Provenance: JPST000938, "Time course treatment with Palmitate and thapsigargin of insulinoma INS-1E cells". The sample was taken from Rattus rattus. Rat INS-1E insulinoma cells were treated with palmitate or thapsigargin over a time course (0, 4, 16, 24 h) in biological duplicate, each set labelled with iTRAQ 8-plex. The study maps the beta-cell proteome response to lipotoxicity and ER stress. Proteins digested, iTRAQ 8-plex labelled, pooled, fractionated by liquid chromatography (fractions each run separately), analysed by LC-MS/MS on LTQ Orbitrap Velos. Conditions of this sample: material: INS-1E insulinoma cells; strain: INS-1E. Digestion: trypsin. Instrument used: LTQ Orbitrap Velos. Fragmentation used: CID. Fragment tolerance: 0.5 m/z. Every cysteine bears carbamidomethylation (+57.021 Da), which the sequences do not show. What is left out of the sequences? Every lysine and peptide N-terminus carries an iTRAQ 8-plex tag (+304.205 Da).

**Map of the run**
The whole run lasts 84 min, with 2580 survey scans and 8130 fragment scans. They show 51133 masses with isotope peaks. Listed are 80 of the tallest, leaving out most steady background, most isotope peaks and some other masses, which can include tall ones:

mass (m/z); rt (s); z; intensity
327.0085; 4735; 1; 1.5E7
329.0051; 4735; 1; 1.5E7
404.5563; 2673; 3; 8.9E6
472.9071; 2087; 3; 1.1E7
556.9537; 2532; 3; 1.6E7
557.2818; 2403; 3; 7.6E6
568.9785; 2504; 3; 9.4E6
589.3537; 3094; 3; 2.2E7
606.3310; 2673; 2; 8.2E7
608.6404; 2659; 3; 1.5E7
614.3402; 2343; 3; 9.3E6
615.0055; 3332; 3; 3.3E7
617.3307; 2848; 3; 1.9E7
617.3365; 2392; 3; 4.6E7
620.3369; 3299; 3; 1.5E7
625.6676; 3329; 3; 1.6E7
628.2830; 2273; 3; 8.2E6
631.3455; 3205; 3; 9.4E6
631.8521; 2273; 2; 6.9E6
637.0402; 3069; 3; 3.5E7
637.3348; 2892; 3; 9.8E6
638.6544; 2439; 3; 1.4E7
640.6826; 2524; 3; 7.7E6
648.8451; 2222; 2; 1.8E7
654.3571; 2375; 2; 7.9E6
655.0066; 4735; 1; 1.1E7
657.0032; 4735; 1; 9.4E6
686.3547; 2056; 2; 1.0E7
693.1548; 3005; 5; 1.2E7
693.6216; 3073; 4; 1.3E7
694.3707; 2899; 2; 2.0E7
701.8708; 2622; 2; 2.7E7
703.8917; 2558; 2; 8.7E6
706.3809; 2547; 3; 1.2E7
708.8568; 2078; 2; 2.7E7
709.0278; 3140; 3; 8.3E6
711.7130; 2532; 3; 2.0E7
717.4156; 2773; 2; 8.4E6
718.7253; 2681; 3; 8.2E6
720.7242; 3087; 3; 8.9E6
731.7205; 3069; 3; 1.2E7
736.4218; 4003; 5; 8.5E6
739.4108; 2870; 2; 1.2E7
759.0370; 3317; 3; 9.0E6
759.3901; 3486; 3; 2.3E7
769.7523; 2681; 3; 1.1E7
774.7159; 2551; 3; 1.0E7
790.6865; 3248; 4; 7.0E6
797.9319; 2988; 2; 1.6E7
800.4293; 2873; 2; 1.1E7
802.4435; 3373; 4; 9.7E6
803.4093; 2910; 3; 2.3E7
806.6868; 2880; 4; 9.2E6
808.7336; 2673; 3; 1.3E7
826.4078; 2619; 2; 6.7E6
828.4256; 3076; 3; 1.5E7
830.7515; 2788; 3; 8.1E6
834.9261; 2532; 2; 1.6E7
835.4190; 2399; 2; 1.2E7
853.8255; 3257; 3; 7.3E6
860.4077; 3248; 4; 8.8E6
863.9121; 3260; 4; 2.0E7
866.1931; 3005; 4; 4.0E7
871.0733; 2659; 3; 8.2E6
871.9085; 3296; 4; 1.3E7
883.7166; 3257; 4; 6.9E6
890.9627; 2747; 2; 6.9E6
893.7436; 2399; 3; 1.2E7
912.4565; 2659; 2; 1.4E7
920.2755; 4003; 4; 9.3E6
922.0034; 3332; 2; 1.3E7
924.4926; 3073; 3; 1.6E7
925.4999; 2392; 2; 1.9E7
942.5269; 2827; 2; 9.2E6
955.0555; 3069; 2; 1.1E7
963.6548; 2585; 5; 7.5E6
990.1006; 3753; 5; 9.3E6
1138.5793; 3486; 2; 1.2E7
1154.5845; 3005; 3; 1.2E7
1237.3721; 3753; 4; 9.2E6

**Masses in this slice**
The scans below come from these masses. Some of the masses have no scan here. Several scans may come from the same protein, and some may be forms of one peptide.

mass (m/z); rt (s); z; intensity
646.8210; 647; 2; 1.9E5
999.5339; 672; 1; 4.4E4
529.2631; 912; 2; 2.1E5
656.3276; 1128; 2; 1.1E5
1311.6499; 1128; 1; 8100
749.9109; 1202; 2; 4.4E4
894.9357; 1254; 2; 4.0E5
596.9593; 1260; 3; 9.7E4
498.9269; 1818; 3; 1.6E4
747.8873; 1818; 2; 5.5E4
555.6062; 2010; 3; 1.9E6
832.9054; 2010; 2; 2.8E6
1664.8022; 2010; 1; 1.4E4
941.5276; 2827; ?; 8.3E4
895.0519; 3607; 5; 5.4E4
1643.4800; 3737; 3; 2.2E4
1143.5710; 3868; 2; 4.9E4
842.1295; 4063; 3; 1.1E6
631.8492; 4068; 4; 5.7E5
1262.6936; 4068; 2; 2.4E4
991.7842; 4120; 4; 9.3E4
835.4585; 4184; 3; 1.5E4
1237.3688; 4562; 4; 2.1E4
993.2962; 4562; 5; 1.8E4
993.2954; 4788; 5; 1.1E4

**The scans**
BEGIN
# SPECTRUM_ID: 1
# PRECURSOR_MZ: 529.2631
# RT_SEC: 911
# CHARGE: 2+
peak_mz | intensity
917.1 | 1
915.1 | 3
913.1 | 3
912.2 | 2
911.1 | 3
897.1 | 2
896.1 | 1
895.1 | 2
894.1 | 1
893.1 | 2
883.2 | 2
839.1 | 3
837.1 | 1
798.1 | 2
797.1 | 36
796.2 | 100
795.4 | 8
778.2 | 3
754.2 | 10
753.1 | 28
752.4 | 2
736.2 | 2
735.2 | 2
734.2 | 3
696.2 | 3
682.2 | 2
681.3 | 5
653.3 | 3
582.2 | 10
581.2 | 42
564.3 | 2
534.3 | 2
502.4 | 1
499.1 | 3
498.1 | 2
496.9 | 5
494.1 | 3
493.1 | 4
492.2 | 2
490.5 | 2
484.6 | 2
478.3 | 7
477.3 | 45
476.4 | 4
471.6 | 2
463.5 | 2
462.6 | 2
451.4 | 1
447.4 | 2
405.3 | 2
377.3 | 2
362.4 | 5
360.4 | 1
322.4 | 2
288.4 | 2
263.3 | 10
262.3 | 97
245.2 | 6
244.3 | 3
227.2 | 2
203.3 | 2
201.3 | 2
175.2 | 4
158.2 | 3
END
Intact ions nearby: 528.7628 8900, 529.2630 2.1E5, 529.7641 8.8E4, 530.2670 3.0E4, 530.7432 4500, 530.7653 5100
Candidate: GDGFDSR
Conf.: 99%
Alternatives: none close
Labelled peaks:
175.2  y1
262.3  y2
581.2  y5
696.2  y6
362.4  b1
477.3  b2
681.3  b4
796.2  b5
158.2  y1-NH3
244.3  y2-H2O
245.2  y2-NH3
564.3  y5-NH3
478.3  b2 13C
582.2  y5 13C
682.2  b4 13C
797.1  b5 13C

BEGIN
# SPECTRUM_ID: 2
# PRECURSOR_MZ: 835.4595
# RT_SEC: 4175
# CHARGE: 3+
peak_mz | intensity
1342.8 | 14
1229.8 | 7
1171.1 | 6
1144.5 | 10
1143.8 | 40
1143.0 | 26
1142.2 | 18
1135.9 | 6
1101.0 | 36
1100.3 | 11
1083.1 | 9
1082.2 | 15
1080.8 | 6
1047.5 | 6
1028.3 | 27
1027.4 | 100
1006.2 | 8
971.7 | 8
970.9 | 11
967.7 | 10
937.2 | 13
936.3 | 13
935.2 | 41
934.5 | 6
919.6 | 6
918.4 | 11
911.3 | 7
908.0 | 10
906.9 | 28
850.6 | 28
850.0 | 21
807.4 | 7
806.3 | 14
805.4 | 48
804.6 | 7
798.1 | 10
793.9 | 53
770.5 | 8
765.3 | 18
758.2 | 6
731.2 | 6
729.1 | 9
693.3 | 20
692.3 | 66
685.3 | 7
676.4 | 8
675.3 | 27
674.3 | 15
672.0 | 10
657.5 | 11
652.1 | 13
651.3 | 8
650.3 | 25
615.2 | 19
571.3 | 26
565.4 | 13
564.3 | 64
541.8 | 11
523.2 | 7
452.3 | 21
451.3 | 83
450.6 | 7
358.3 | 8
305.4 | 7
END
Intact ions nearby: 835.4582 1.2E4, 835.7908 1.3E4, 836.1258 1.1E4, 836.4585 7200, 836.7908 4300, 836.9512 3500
Candidate: M(ox)VVDAVM(diox)MLDELLQLK
Conf.: 40%
Alternatives: M(ox)VVDAVMM(diox)LDELLQLK, probability 35%; MVVDAVM(diox)M(ox)LDELLQLK, probability 15%
Labelled peaks, assuming the first:
451.3  y1
564.3  y2
692.3  y3
805.4  y4
918.4  y5
1047.5  y6
650.3  b3
765.3  b4
935.2  b6
615.2  b8^2
672.0  b9^2
729.1  b10^2
793.9  b11^2
850.6  b12^2
906.9  b13^2
970.9  b14^2
674.3  y3-H2O
675.3  y3-NH3
1144.5  y7-H2O
523.2  a2
1027.4  b15^2 or y15^2
452.3  y1 13C
565.4  y2 13C
651.3  b3 13C
676.4  y3-NH3 13C
693.3  y3 13C
806.3  y4 13C
936.3  b6 13C

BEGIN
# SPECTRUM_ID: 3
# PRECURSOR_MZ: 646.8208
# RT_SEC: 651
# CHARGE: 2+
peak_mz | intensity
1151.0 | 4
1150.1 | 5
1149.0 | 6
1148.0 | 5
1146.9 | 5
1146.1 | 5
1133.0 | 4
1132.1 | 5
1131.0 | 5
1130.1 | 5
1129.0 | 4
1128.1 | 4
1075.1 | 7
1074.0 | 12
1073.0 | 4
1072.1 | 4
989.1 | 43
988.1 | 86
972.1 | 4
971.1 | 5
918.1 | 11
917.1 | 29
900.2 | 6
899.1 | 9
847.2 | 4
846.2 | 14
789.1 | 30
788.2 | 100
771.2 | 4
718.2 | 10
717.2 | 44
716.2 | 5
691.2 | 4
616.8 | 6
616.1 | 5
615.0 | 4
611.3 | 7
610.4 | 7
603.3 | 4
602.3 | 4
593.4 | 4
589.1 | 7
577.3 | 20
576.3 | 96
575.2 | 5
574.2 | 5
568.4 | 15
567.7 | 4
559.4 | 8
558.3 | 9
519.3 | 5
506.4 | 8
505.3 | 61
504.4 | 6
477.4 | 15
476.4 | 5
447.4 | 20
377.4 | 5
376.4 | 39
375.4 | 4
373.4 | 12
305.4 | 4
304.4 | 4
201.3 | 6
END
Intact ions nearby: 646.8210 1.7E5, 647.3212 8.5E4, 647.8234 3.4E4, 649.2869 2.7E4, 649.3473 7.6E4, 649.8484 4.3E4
Candidate: AEPDESNAR
Conf.: 99%
Alternatives: none close
Labelled peaks:
447.4  y4
576.3  y5
691.2  y6
788.2  y7
917.1  y8
376.4  b1
505.3  b2
602.3  b3
717.2  b4
846.2  b5
558.3  y5-H2O
771.2  y7-NH3
477.4  a2
574.2  a3
377.4  b1 13C
506.4  b2 13C
577.3  y5 13C
718.2  b4 13C
789.1  y7 13C
847.2  b5 13C
918.1  y8 13C

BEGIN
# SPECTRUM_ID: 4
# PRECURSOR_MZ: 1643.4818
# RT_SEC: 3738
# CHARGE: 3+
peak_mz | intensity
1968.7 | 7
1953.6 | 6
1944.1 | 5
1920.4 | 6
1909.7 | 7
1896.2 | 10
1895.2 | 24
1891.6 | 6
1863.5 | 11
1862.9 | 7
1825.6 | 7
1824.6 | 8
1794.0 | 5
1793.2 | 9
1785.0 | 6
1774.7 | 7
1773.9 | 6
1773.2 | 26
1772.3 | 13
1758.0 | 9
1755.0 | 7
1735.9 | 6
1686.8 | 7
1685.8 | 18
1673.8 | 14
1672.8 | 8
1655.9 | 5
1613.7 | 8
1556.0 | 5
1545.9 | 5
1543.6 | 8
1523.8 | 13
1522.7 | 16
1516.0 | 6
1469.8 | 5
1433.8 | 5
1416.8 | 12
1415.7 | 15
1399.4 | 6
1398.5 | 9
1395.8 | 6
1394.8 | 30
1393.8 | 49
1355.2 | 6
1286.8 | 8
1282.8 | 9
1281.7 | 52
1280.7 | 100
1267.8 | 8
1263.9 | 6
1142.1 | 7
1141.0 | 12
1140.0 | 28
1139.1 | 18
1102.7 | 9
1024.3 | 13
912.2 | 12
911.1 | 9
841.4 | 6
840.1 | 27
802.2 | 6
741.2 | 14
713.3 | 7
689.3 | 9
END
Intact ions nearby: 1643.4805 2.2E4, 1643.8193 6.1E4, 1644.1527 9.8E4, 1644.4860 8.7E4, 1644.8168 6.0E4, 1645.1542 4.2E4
Candidate: LCYVALDFEQEM(ox)ATAASSSSLEKSYELPD(-h2o)GQVITIGNER
Conf.: 70%
Alternatives: LCYVALDFEQEM(ox)ATAASSSSLEKSYELPDGQVIT(-h2o)IGNER, probability 10%
Labelled peaks, assuming the first:
689.3  y6
1280.7  y12
1393.8  y13
1522.7  y14
1685.8  y15
1267.8  y20^2
1398.5  y23^2
1433.8  y24^2
1895.2  y32^2
741.2  b3
1024.3  b6
1286.8  b8
1415.7  b9
1543.6  b10
1672.8  b11
1944.1  y33-H2O^2
1655.9  b11-NH3
713.3  a3
1862.9  a13
1613.7  b24-NH3^2 or b24-H2O^2
1281.7  y12 13C
1394.8  y13 13C
1416.8  b9 13C
1523.8  y14 13C
1686.8  y15 13C

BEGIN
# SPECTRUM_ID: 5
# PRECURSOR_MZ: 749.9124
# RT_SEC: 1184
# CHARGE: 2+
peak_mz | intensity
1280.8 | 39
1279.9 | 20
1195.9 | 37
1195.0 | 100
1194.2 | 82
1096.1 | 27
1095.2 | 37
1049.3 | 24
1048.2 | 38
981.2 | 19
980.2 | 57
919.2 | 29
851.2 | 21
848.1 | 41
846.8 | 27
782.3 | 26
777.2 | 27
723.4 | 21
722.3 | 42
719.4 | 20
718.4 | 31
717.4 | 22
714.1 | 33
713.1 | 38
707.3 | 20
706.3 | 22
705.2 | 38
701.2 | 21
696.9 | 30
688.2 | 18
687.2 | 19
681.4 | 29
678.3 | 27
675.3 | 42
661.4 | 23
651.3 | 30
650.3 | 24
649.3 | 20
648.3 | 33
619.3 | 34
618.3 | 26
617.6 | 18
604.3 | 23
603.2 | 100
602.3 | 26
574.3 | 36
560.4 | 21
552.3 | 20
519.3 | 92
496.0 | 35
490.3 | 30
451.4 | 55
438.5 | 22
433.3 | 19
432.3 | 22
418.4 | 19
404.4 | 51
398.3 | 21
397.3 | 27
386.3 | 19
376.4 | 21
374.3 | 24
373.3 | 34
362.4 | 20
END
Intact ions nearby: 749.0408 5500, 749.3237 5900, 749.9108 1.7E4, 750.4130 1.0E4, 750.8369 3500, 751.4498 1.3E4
Candidate: VDEEAAEK
Conf.: 99%
Alternatives: none close
Labelled peaks:
451.4  y1
651.3  y3
722.3  y4
851.2  y5
980.2  y6
1095.2  y7
404.4  b1
519.3  b2
648.3  b3
777.2  b4
919.2  b6
376.4  a1
723.4  y4 13C
981.2  y6 13C
1096.1  y7 13C

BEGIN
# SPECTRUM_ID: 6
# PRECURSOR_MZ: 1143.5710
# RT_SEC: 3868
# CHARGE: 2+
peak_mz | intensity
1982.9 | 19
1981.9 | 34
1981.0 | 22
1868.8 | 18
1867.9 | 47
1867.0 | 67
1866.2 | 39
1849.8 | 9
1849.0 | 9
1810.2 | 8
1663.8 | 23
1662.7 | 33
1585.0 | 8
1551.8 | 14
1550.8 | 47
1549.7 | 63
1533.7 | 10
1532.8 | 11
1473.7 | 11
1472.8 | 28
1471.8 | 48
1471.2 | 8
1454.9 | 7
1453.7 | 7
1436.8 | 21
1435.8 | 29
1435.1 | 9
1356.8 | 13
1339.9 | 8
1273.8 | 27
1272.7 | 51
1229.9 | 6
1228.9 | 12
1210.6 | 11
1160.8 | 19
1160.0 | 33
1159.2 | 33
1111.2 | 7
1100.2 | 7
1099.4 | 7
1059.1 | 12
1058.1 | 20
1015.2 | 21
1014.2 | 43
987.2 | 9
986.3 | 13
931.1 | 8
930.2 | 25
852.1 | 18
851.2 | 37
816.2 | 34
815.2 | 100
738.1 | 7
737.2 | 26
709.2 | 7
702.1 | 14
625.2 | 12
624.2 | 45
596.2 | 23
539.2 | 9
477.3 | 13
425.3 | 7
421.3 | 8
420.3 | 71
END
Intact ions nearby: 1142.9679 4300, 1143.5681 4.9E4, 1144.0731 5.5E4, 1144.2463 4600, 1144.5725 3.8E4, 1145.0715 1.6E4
Candidate: DGFINYLTQDLYNSYR
Conf.: 99%
Alternatives: none close
Labelled peaks:
425.3  y3
539.2  y4
702.1  y5
815.2  y6
930.2  y7
1058.1  y8
1159.2  y9
1272.7  y10
1435.8  y11
1549.7  y12
1662.7  y13
1867.0  y15
420.3  b1
477.3  b2
624.2  b3
737.2  b4
851.2  b5
1014.2  b6
1356.8  b9
1471.8  b10
1585.0  b11
1210.6  b8-H2O
1453.7  b10-H2O
596.2  a3
986.3  a6
1099.4  a7
421.3  b1 13C
625.2  b3 13C
738.1  b4 13C
816.2  y6 13C
852.1  b5 13C
931.1  y7 13C
1015.2  b6 13C
1059.1  y8 13C
1273.8  y10 13C
1436.8  y11 13C
1472.8  b10 13C
1550.8  y12 13C
1663.8  y13 13C
1867.9  y15 13C

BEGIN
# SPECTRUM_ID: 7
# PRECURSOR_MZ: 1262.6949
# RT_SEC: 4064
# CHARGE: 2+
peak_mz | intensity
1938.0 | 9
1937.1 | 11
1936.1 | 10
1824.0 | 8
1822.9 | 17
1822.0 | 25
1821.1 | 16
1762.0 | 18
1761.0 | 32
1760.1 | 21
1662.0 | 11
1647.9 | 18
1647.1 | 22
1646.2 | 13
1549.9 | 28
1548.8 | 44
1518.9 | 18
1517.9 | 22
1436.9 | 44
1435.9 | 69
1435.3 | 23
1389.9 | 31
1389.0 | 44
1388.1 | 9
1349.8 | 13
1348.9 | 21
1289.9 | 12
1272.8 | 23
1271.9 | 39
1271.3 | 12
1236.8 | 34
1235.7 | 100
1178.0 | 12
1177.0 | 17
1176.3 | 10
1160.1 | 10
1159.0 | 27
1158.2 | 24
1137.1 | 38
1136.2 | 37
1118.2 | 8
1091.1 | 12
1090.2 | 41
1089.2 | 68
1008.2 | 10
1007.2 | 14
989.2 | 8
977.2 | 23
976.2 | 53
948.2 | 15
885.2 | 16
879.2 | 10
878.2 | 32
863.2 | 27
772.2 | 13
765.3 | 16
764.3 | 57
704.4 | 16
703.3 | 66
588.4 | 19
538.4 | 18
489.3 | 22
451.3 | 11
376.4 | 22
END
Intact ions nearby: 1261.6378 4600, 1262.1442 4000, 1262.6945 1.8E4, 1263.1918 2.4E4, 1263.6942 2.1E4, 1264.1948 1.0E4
Candidate: AIVDCIISIVEENPESK
Conf.: 99%
Alternatives: none close
Labelled peaks:
451.3  y1
538.4  y2
764.3  y4
878.2  y5
1007.2  y6
1136.2  y7
1235.7  y8
1435.9  y10
1548.8  y11
1822.0  y13
489.3  b2
588.4  b3
703.3  b4
863.2  b5
976.2  b6
1089.2  b7
1176.3  b8
1517.9  b11
1761.0  b13
1118.2  y7-H2O
704.4  b4 13C
765.3  y4 13C
879.2  y5 13C
977.2  b6 13C
1008.2  y6 13C
1090.2  b7 13C
1236.8  y8 13C
1436.9  y10 13C
1518.9  b11 13C
1549.9  y11 13C
1762.0  b13 13C
1822.9  y13 13C

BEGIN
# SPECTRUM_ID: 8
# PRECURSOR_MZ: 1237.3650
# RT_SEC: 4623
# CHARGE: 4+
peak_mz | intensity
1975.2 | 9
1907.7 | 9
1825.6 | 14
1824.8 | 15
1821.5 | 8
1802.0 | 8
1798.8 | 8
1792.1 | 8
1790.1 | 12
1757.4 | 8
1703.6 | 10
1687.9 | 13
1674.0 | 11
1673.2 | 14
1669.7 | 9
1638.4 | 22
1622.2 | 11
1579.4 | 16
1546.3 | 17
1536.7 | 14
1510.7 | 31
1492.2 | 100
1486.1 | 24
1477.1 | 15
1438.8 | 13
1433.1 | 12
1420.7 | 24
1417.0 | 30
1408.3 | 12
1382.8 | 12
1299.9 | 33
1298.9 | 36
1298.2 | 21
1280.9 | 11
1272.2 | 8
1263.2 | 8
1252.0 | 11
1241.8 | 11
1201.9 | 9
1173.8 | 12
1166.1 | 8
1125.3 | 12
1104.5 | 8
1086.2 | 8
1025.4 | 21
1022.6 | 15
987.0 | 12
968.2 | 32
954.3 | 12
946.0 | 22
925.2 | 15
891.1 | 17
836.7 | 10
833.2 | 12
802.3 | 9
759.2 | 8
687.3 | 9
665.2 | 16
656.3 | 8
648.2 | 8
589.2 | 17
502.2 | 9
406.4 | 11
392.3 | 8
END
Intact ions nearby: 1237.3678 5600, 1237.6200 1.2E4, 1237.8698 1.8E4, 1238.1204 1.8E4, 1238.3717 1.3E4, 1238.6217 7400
Candidate: LCYVALDFEQEM(ox)ATAASSSSLEKSYELPDGQVITIGNER
Conf.: 60%
Alternatives: none close
Labelled peaks:
1201.9  y11
1298.9  y12
1510.7  y38^3
1673.2  b11
1241.8  b20^2
1298.2  b21^2
1824.8  b27^2
1280.9  y12-H2O
1757.4  y30-H2O^2
1802.0  b12-H2O
1975.2  b14-NH3
1792.1  a12
1299.9  y12 13C
1674.0  b11 13C

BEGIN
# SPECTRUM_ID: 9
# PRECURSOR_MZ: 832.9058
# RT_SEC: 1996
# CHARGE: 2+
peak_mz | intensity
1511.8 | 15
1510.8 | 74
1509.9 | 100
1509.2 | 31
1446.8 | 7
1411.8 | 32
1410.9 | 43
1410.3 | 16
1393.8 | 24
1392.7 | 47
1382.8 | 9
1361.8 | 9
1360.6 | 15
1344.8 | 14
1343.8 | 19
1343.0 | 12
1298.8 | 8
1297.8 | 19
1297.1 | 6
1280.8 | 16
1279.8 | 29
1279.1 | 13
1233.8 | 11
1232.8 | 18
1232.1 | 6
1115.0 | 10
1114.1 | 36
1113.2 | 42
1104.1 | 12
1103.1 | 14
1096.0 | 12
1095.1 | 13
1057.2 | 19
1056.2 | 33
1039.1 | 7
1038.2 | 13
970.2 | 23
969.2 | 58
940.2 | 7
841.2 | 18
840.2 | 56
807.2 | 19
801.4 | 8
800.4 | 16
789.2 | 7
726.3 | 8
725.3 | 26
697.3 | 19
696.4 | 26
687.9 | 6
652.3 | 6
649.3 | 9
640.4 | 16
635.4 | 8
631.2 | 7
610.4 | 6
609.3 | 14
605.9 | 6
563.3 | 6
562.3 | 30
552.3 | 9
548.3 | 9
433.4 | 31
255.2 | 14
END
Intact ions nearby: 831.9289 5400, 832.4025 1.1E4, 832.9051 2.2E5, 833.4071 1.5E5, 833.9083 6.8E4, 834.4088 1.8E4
Candidate: QEYDESGPSIVH
Conf.: 99%
Alternatives: none close
Labelled peaks:
255.2  y2
552.3  y5
609.3  y6
696.4  y7
433.4  b1
562.3  b2
725.3  b3
840.2  b4
969.2  b5
1297.8  b9
1410.9  b10
1509.9  b11
1392.7  b10-H2O
563.3  b2 13C
610.4  y6 13C
726.3  b3 13C
841.2  b4 13C
970.2  b5 13C
1298.8  b9 13C
1393.8  b10-H2O 13C
1411.8  b10 13C
1510.8  b11 13C

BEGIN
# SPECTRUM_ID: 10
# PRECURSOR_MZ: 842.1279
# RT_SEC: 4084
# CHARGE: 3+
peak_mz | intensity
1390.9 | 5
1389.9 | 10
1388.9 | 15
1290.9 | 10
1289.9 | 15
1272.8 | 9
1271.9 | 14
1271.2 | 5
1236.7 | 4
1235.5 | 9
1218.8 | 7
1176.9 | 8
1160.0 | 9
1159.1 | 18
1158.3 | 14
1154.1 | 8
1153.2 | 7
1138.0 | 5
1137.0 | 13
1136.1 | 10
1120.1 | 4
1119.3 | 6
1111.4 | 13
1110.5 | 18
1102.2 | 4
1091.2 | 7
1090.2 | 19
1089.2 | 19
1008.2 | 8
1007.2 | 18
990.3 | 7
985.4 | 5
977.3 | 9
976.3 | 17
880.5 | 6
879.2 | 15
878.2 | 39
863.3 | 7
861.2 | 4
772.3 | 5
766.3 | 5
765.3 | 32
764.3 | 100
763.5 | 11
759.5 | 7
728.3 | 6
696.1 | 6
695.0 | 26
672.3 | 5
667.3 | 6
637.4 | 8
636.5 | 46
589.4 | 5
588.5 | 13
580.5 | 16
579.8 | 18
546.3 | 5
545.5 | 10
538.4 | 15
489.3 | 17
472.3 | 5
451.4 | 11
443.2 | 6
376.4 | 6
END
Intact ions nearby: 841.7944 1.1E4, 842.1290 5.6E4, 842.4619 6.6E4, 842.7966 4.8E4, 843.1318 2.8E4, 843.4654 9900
The same neutral mass as scan 7, in a different charge state and at about the same time. Recurring here: that scan's b3, b5, b6, y1, y2, y4, y5 and y8.
Candidate: AIVDCIISIVEENPESK
Conf.: 99%
Alternatives: none close
Labelled peaks:
451.4  y1
538.4  y2
667.3  y3
764.3  y4
878.2  y5
1235.5  y8
376.4  b1
489.3  b2
588.5  b3
863.3  b5
976.3  b6
545.5  b7^2
1289.9  b9
1388.9  b10
695.0  b10^2
759.5  b11^2
579.8  b8-H2O^2
636.5  b9-H2O^2
589.4  b3 13C
765.3  y4 13C
879.2  y5 13C
977.3  b6 13C
1236.7  y8 13C
1290.9  b9 13C
1389.9  b10 13C

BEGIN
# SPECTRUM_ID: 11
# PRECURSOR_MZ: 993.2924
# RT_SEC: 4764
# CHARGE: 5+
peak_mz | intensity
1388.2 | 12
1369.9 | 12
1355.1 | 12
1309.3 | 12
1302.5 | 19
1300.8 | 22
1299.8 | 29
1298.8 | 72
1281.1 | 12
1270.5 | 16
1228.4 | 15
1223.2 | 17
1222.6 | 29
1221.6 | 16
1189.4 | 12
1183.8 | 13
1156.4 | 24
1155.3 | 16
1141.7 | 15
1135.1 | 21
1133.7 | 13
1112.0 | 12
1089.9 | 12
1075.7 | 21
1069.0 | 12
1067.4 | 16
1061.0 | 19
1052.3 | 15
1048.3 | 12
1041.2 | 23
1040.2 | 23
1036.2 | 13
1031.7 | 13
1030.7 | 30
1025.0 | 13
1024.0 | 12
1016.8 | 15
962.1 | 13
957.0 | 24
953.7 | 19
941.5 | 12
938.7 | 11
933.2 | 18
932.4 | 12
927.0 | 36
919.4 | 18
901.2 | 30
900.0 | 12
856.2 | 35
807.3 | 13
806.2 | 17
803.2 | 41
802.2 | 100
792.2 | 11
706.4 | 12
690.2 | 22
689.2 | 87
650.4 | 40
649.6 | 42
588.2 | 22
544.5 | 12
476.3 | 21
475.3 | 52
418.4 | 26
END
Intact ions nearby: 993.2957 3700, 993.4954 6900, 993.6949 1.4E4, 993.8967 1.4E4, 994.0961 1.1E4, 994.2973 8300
Candidate: LCYVALDFEQEM(diox)ATAASSSSLEKSYELPDGQVITIGNER
Conf.: 30%
Alternatives: none close
Labelled peaks:
475.3  y4
588.2  y5
689.2  y6
802.2  y7
1298.8  y12
706.4  y13^2
938.7  y23^3
418.4  b1 or y3
476.3  y4 13C
690.2  y6 13C
803.2  y7 13C
1299.8  y12 13C

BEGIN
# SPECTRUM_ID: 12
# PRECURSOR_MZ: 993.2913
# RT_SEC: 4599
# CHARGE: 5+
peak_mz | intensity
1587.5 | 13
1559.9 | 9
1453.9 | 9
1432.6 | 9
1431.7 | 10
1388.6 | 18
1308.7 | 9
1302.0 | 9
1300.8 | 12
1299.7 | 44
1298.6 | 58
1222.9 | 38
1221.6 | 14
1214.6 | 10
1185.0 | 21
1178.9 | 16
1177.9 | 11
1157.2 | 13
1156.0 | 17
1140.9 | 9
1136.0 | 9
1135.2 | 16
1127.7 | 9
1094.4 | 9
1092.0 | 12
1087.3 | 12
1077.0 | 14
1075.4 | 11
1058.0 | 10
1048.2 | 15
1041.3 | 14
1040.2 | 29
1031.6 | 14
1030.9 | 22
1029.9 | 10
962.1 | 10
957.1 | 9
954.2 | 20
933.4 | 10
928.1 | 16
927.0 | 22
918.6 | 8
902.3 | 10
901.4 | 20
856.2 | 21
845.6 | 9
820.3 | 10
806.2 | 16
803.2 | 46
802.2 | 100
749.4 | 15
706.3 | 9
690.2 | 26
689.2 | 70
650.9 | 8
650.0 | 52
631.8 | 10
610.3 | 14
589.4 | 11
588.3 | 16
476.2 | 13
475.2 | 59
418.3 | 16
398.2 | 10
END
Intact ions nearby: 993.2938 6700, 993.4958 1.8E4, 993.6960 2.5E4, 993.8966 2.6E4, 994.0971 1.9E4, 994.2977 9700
Candidate: LCYVALDFEQEM(diox)ATAASSSSLEKSYELPDGQVITIGNER
Conf.: 30%
Alternatives: none close
Labelled peaks:
475.2  y4
588.3  y5
689.2  y6
802.2  y7
901.4  y8
1298.6  y12
650.0  y12^2
706.3  y13^2
418.3  b1 or y3
476.2  y4 13C
690.2  y6 13C
803.2  y7 13C
902.3  y8 13C
1299.7  y12 13C

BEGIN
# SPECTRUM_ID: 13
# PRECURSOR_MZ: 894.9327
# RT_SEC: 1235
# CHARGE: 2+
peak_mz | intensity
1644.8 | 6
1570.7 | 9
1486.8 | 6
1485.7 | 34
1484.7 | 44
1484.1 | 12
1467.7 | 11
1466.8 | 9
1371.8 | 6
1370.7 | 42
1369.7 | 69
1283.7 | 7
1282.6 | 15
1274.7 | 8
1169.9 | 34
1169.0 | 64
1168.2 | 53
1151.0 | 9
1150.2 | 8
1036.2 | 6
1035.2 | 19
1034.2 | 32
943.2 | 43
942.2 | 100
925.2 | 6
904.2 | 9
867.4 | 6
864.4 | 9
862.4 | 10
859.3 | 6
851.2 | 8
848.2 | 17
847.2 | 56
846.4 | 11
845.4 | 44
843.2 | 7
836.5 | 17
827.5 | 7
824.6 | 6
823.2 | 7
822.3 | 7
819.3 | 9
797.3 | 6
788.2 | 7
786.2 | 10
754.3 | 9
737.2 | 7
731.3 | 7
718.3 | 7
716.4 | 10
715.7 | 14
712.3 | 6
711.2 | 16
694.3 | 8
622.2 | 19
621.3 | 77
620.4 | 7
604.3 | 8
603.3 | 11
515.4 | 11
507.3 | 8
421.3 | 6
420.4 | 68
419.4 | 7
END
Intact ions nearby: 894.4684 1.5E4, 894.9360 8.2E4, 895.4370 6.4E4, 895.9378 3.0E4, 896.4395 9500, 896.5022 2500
Candidate: DSNPEGPGSERGPSV
Conf.: 99%
Alternatives: none close
Labelled peaks:
515.4  y5
731.3  y7
788.2  y8
942.2  y10
1168.2  y12
1282.6  y13
1369.7  y14
420.4  b1
507.3  b2
621.3  b3
718.3  b4
847.2  b5
904.2  b6
1274.7  b10
836.5  b14^2
867.4  y9-H2O
603.3  b3-H2O
819.3  a5
421.3  b1 13C
622.2  b3 13C
848.2  b5 13C
943.2  y10 13C
1283.7  y13 13C
1370.7  y14 13C

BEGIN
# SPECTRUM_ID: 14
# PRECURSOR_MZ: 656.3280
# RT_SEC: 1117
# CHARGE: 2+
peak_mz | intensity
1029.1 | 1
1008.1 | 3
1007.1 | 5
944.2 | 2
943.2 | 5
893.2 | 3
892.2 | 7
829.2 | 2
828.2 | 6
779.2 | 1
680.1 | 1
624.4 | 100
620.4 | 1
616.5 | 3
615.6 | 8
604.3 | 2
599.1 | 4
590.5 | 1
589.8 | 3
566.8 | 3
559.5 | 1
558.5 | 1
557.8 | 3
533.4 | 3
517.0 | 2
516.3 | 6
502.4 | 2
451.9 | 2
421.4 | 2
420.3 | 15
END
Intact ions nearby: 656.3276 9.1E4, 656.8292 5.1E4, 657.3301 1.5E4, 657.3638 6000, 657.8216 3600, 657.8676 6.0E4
Candidate: DLVRNEM(ox)D
Conf.: 90%
Alternatives: none close
Labelled peaks:
420.3  b1
533.4  b2
615.6  b3-NH3
421.4  b1 13C
616.5  b3-NH3 13C

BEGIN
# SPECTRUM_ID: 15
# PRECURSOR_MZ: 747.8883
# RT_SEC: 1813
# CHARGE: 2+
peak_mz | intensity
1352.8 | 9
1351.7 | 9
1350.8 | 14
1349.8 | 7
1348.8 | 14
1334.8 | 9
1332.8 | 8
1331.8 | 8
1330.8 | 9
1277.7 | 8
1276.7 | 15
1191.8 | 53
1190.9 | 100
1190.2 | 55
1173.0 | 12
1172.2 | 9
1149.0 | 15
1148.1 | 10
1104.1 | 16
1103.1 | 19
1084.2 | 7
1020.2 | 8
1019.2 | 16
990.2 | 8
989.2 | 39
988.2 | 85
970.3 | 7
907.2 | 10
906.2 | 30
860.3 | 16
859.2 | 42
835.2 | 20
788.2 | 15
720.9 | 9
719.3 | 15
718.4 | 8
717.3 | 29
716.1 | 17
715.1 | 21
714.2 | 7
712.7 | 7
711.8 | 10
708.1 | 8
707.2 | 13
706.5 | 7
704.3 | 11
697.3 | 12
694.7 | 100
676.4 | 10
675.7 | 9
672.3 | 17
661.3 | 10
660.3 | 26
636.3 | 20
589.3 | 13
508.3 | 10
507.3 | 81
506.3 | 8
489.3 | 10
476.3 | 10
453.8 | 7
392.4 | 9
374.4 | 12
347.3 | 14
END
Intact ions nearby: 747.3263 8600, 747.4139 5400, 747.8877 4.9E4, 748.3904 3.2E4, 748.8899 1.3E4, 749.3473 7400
Candidate: SN(deam)EAQAIETAR
Conf.: 99%
Alternatives: none close
Labelled peaks:
476.3  y4
589.3  y5
660.3  y6
788.2  y7
859.2  y8
988.2  y9
1103.1  y10
507.3  b2
636.3  b3
707.2  b4
835.2  b5
906.2  b6
1019.2  b7
970.3  y9-H2O
508.3  b2 13C
661.3  y6 13C
860.3  y8 13C
907.2  b6 13C
989.2  y9 13C
1020.2  b7 13C
1104.1  y10 13C

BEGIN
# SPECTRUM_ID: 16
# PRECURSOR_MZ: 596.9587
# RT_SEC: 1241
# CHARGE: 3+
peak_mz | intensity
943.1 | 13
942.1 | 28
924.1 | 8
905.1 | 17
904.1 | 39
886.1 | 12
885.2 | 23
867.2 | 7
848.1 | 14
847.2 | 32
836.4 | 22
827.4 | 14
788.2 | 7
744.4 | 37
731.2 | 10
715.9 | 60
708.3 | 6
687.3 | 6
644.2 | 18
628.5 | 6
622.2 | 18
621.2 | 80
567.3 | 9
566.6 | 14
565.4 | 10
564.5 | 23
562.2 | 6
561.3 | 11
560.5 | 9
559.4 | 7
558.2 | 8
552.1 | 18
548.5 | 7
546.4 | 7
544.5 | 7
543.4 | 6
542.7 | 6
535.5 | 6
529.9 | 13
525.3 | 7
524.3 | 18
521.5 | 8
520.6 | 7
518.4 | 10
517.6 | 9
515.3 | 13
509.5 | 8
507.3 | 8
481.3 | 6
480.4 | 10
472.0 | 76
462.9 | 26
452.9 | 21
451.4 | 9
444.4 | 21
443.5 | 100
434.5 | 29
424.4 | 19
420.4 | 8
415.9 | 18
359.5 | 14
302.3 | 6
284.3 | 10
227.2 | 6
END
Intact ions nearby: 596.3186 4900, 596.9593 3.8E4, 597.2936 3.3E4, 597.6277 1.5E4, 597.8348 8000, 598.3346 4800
Same neutral mass as scan 13, in a different charge state and at about the same time. Recurring here: scan 13's b3, b5, b6, b14^2, y7, y8 and y10.
Candidate: DSNPEGPGSERGPSV
Conf.: 99%
Alternatives: none close
Labelled peaks:
644.2  y6
731.2  y7
788.2  y8
885.2  y9
443.5  y9^2
942.1  y10
472.0  y10^2
621.2  b3
847.2  b5
904.1  b6
529.9  b8^2
715.9  b11^2
744.4  b12^2
836.4  b14^2
867.2  y9-H2O
520.6  b8-H2O^2
622.2  b3 13C
848.1  b5 13C
886.1  y9 13C
905.1  b6 13C
943.1  y10 13C

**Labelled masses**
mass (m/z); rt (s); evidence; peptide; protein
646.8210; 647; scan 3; AEPDESNAR; Ube2n
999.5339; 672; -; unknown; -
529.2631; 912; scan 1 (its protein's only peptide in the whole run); GDGFDSR; Serbp1 (rests on one peptide)
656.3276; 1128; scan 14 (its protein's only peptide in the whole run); DLVRNEM(ox)D; Bid (rests on one peptide)
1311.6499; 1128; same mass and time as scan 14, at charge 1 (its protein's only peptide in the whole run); DLVRNEM(ox)D; Bid (rests on one peptide)
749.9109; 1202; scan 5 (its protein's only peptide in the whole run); VDEEAAEK; Baz1b (rests on one peptide)
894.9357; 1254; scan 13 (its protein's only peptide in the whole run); DSNPEGPGSERGPSV; Tssc4 (rests on one peptide)
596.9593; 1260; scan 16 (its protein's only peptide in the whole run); DSNPEGPGSERGPSV; Tssc4 (rests on one peptide)
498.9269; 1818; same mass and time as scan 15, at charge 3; SN(deam)EAQAIETAR; Ube2n
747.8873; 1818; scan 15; SN(deam)EAQAIETAR; Ube2n
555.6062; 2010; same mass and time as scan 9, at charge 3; QEYDESGPSIVH; Actg1 (or a close relative)
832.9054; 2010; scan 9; QEYDESGPSIVH; Actg1 (or a close relative)
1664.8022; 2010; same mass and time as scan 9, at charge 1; QEYDESGPSIVH; Actg1 (or a close relative)
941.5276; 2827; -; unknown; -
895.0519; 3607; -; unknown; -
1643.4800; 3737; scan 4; LCYVALDFEQEM(ox)ATAASSSSLEKSYELPD(-h2o)GQVITIGNER (uncertain); Actg1 (or a close relative), if the peptide is right
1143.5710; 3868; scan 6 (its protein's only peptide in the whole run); DGFINYLTQDLYNSYR; Spint1 (rests on one peptide)
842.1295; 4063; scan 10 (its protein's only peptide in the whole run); AIVDCIISIVEENPESK; Copg2 (rests on one peptide)
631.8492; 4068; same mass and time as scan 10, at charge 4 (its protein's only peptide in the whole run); AIVDCIISIVEENPESK; Copg2 (rests on one peptide)
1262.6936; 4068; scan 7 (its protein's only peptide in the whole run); AIVDCIISIVEENPESK; Copg2 (rests on one peptide)
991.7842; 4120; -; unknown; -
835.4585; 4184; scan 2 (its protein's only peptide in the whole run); M(ox)VVDAVM(diox)MLDELLQLK (site uncertain); Cct7 (rests on one peptide)
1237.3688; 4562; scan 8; LCYVALDFEQEM(ox)ATAASSSSLEKSYELPDGQVITIGNER (uncertain); Actg1 (or a close relative), if the peptide is right
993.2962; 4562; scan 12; LCYVALDFEQEM(diox)ATAASSSSLEKSYELPDGQVITIGNER (only a guess); Actg1 (or a close relative), if the peptide is right
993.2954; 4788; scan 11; LCYVALDFEQEM(diox)ATAASSSSLEKSYELPDGQVITIGNER (only a guess); Actg1 (or a close relative), if the peptide is right

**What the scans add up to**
- Scans 3 and 15: 2 peptides of Ubiquitin-conjugating enzyme E2 N (Ube2n, Q9EQX9, Rattus norvegicus). These scans cover residues 25-33 and 131-141 of its 152 residues.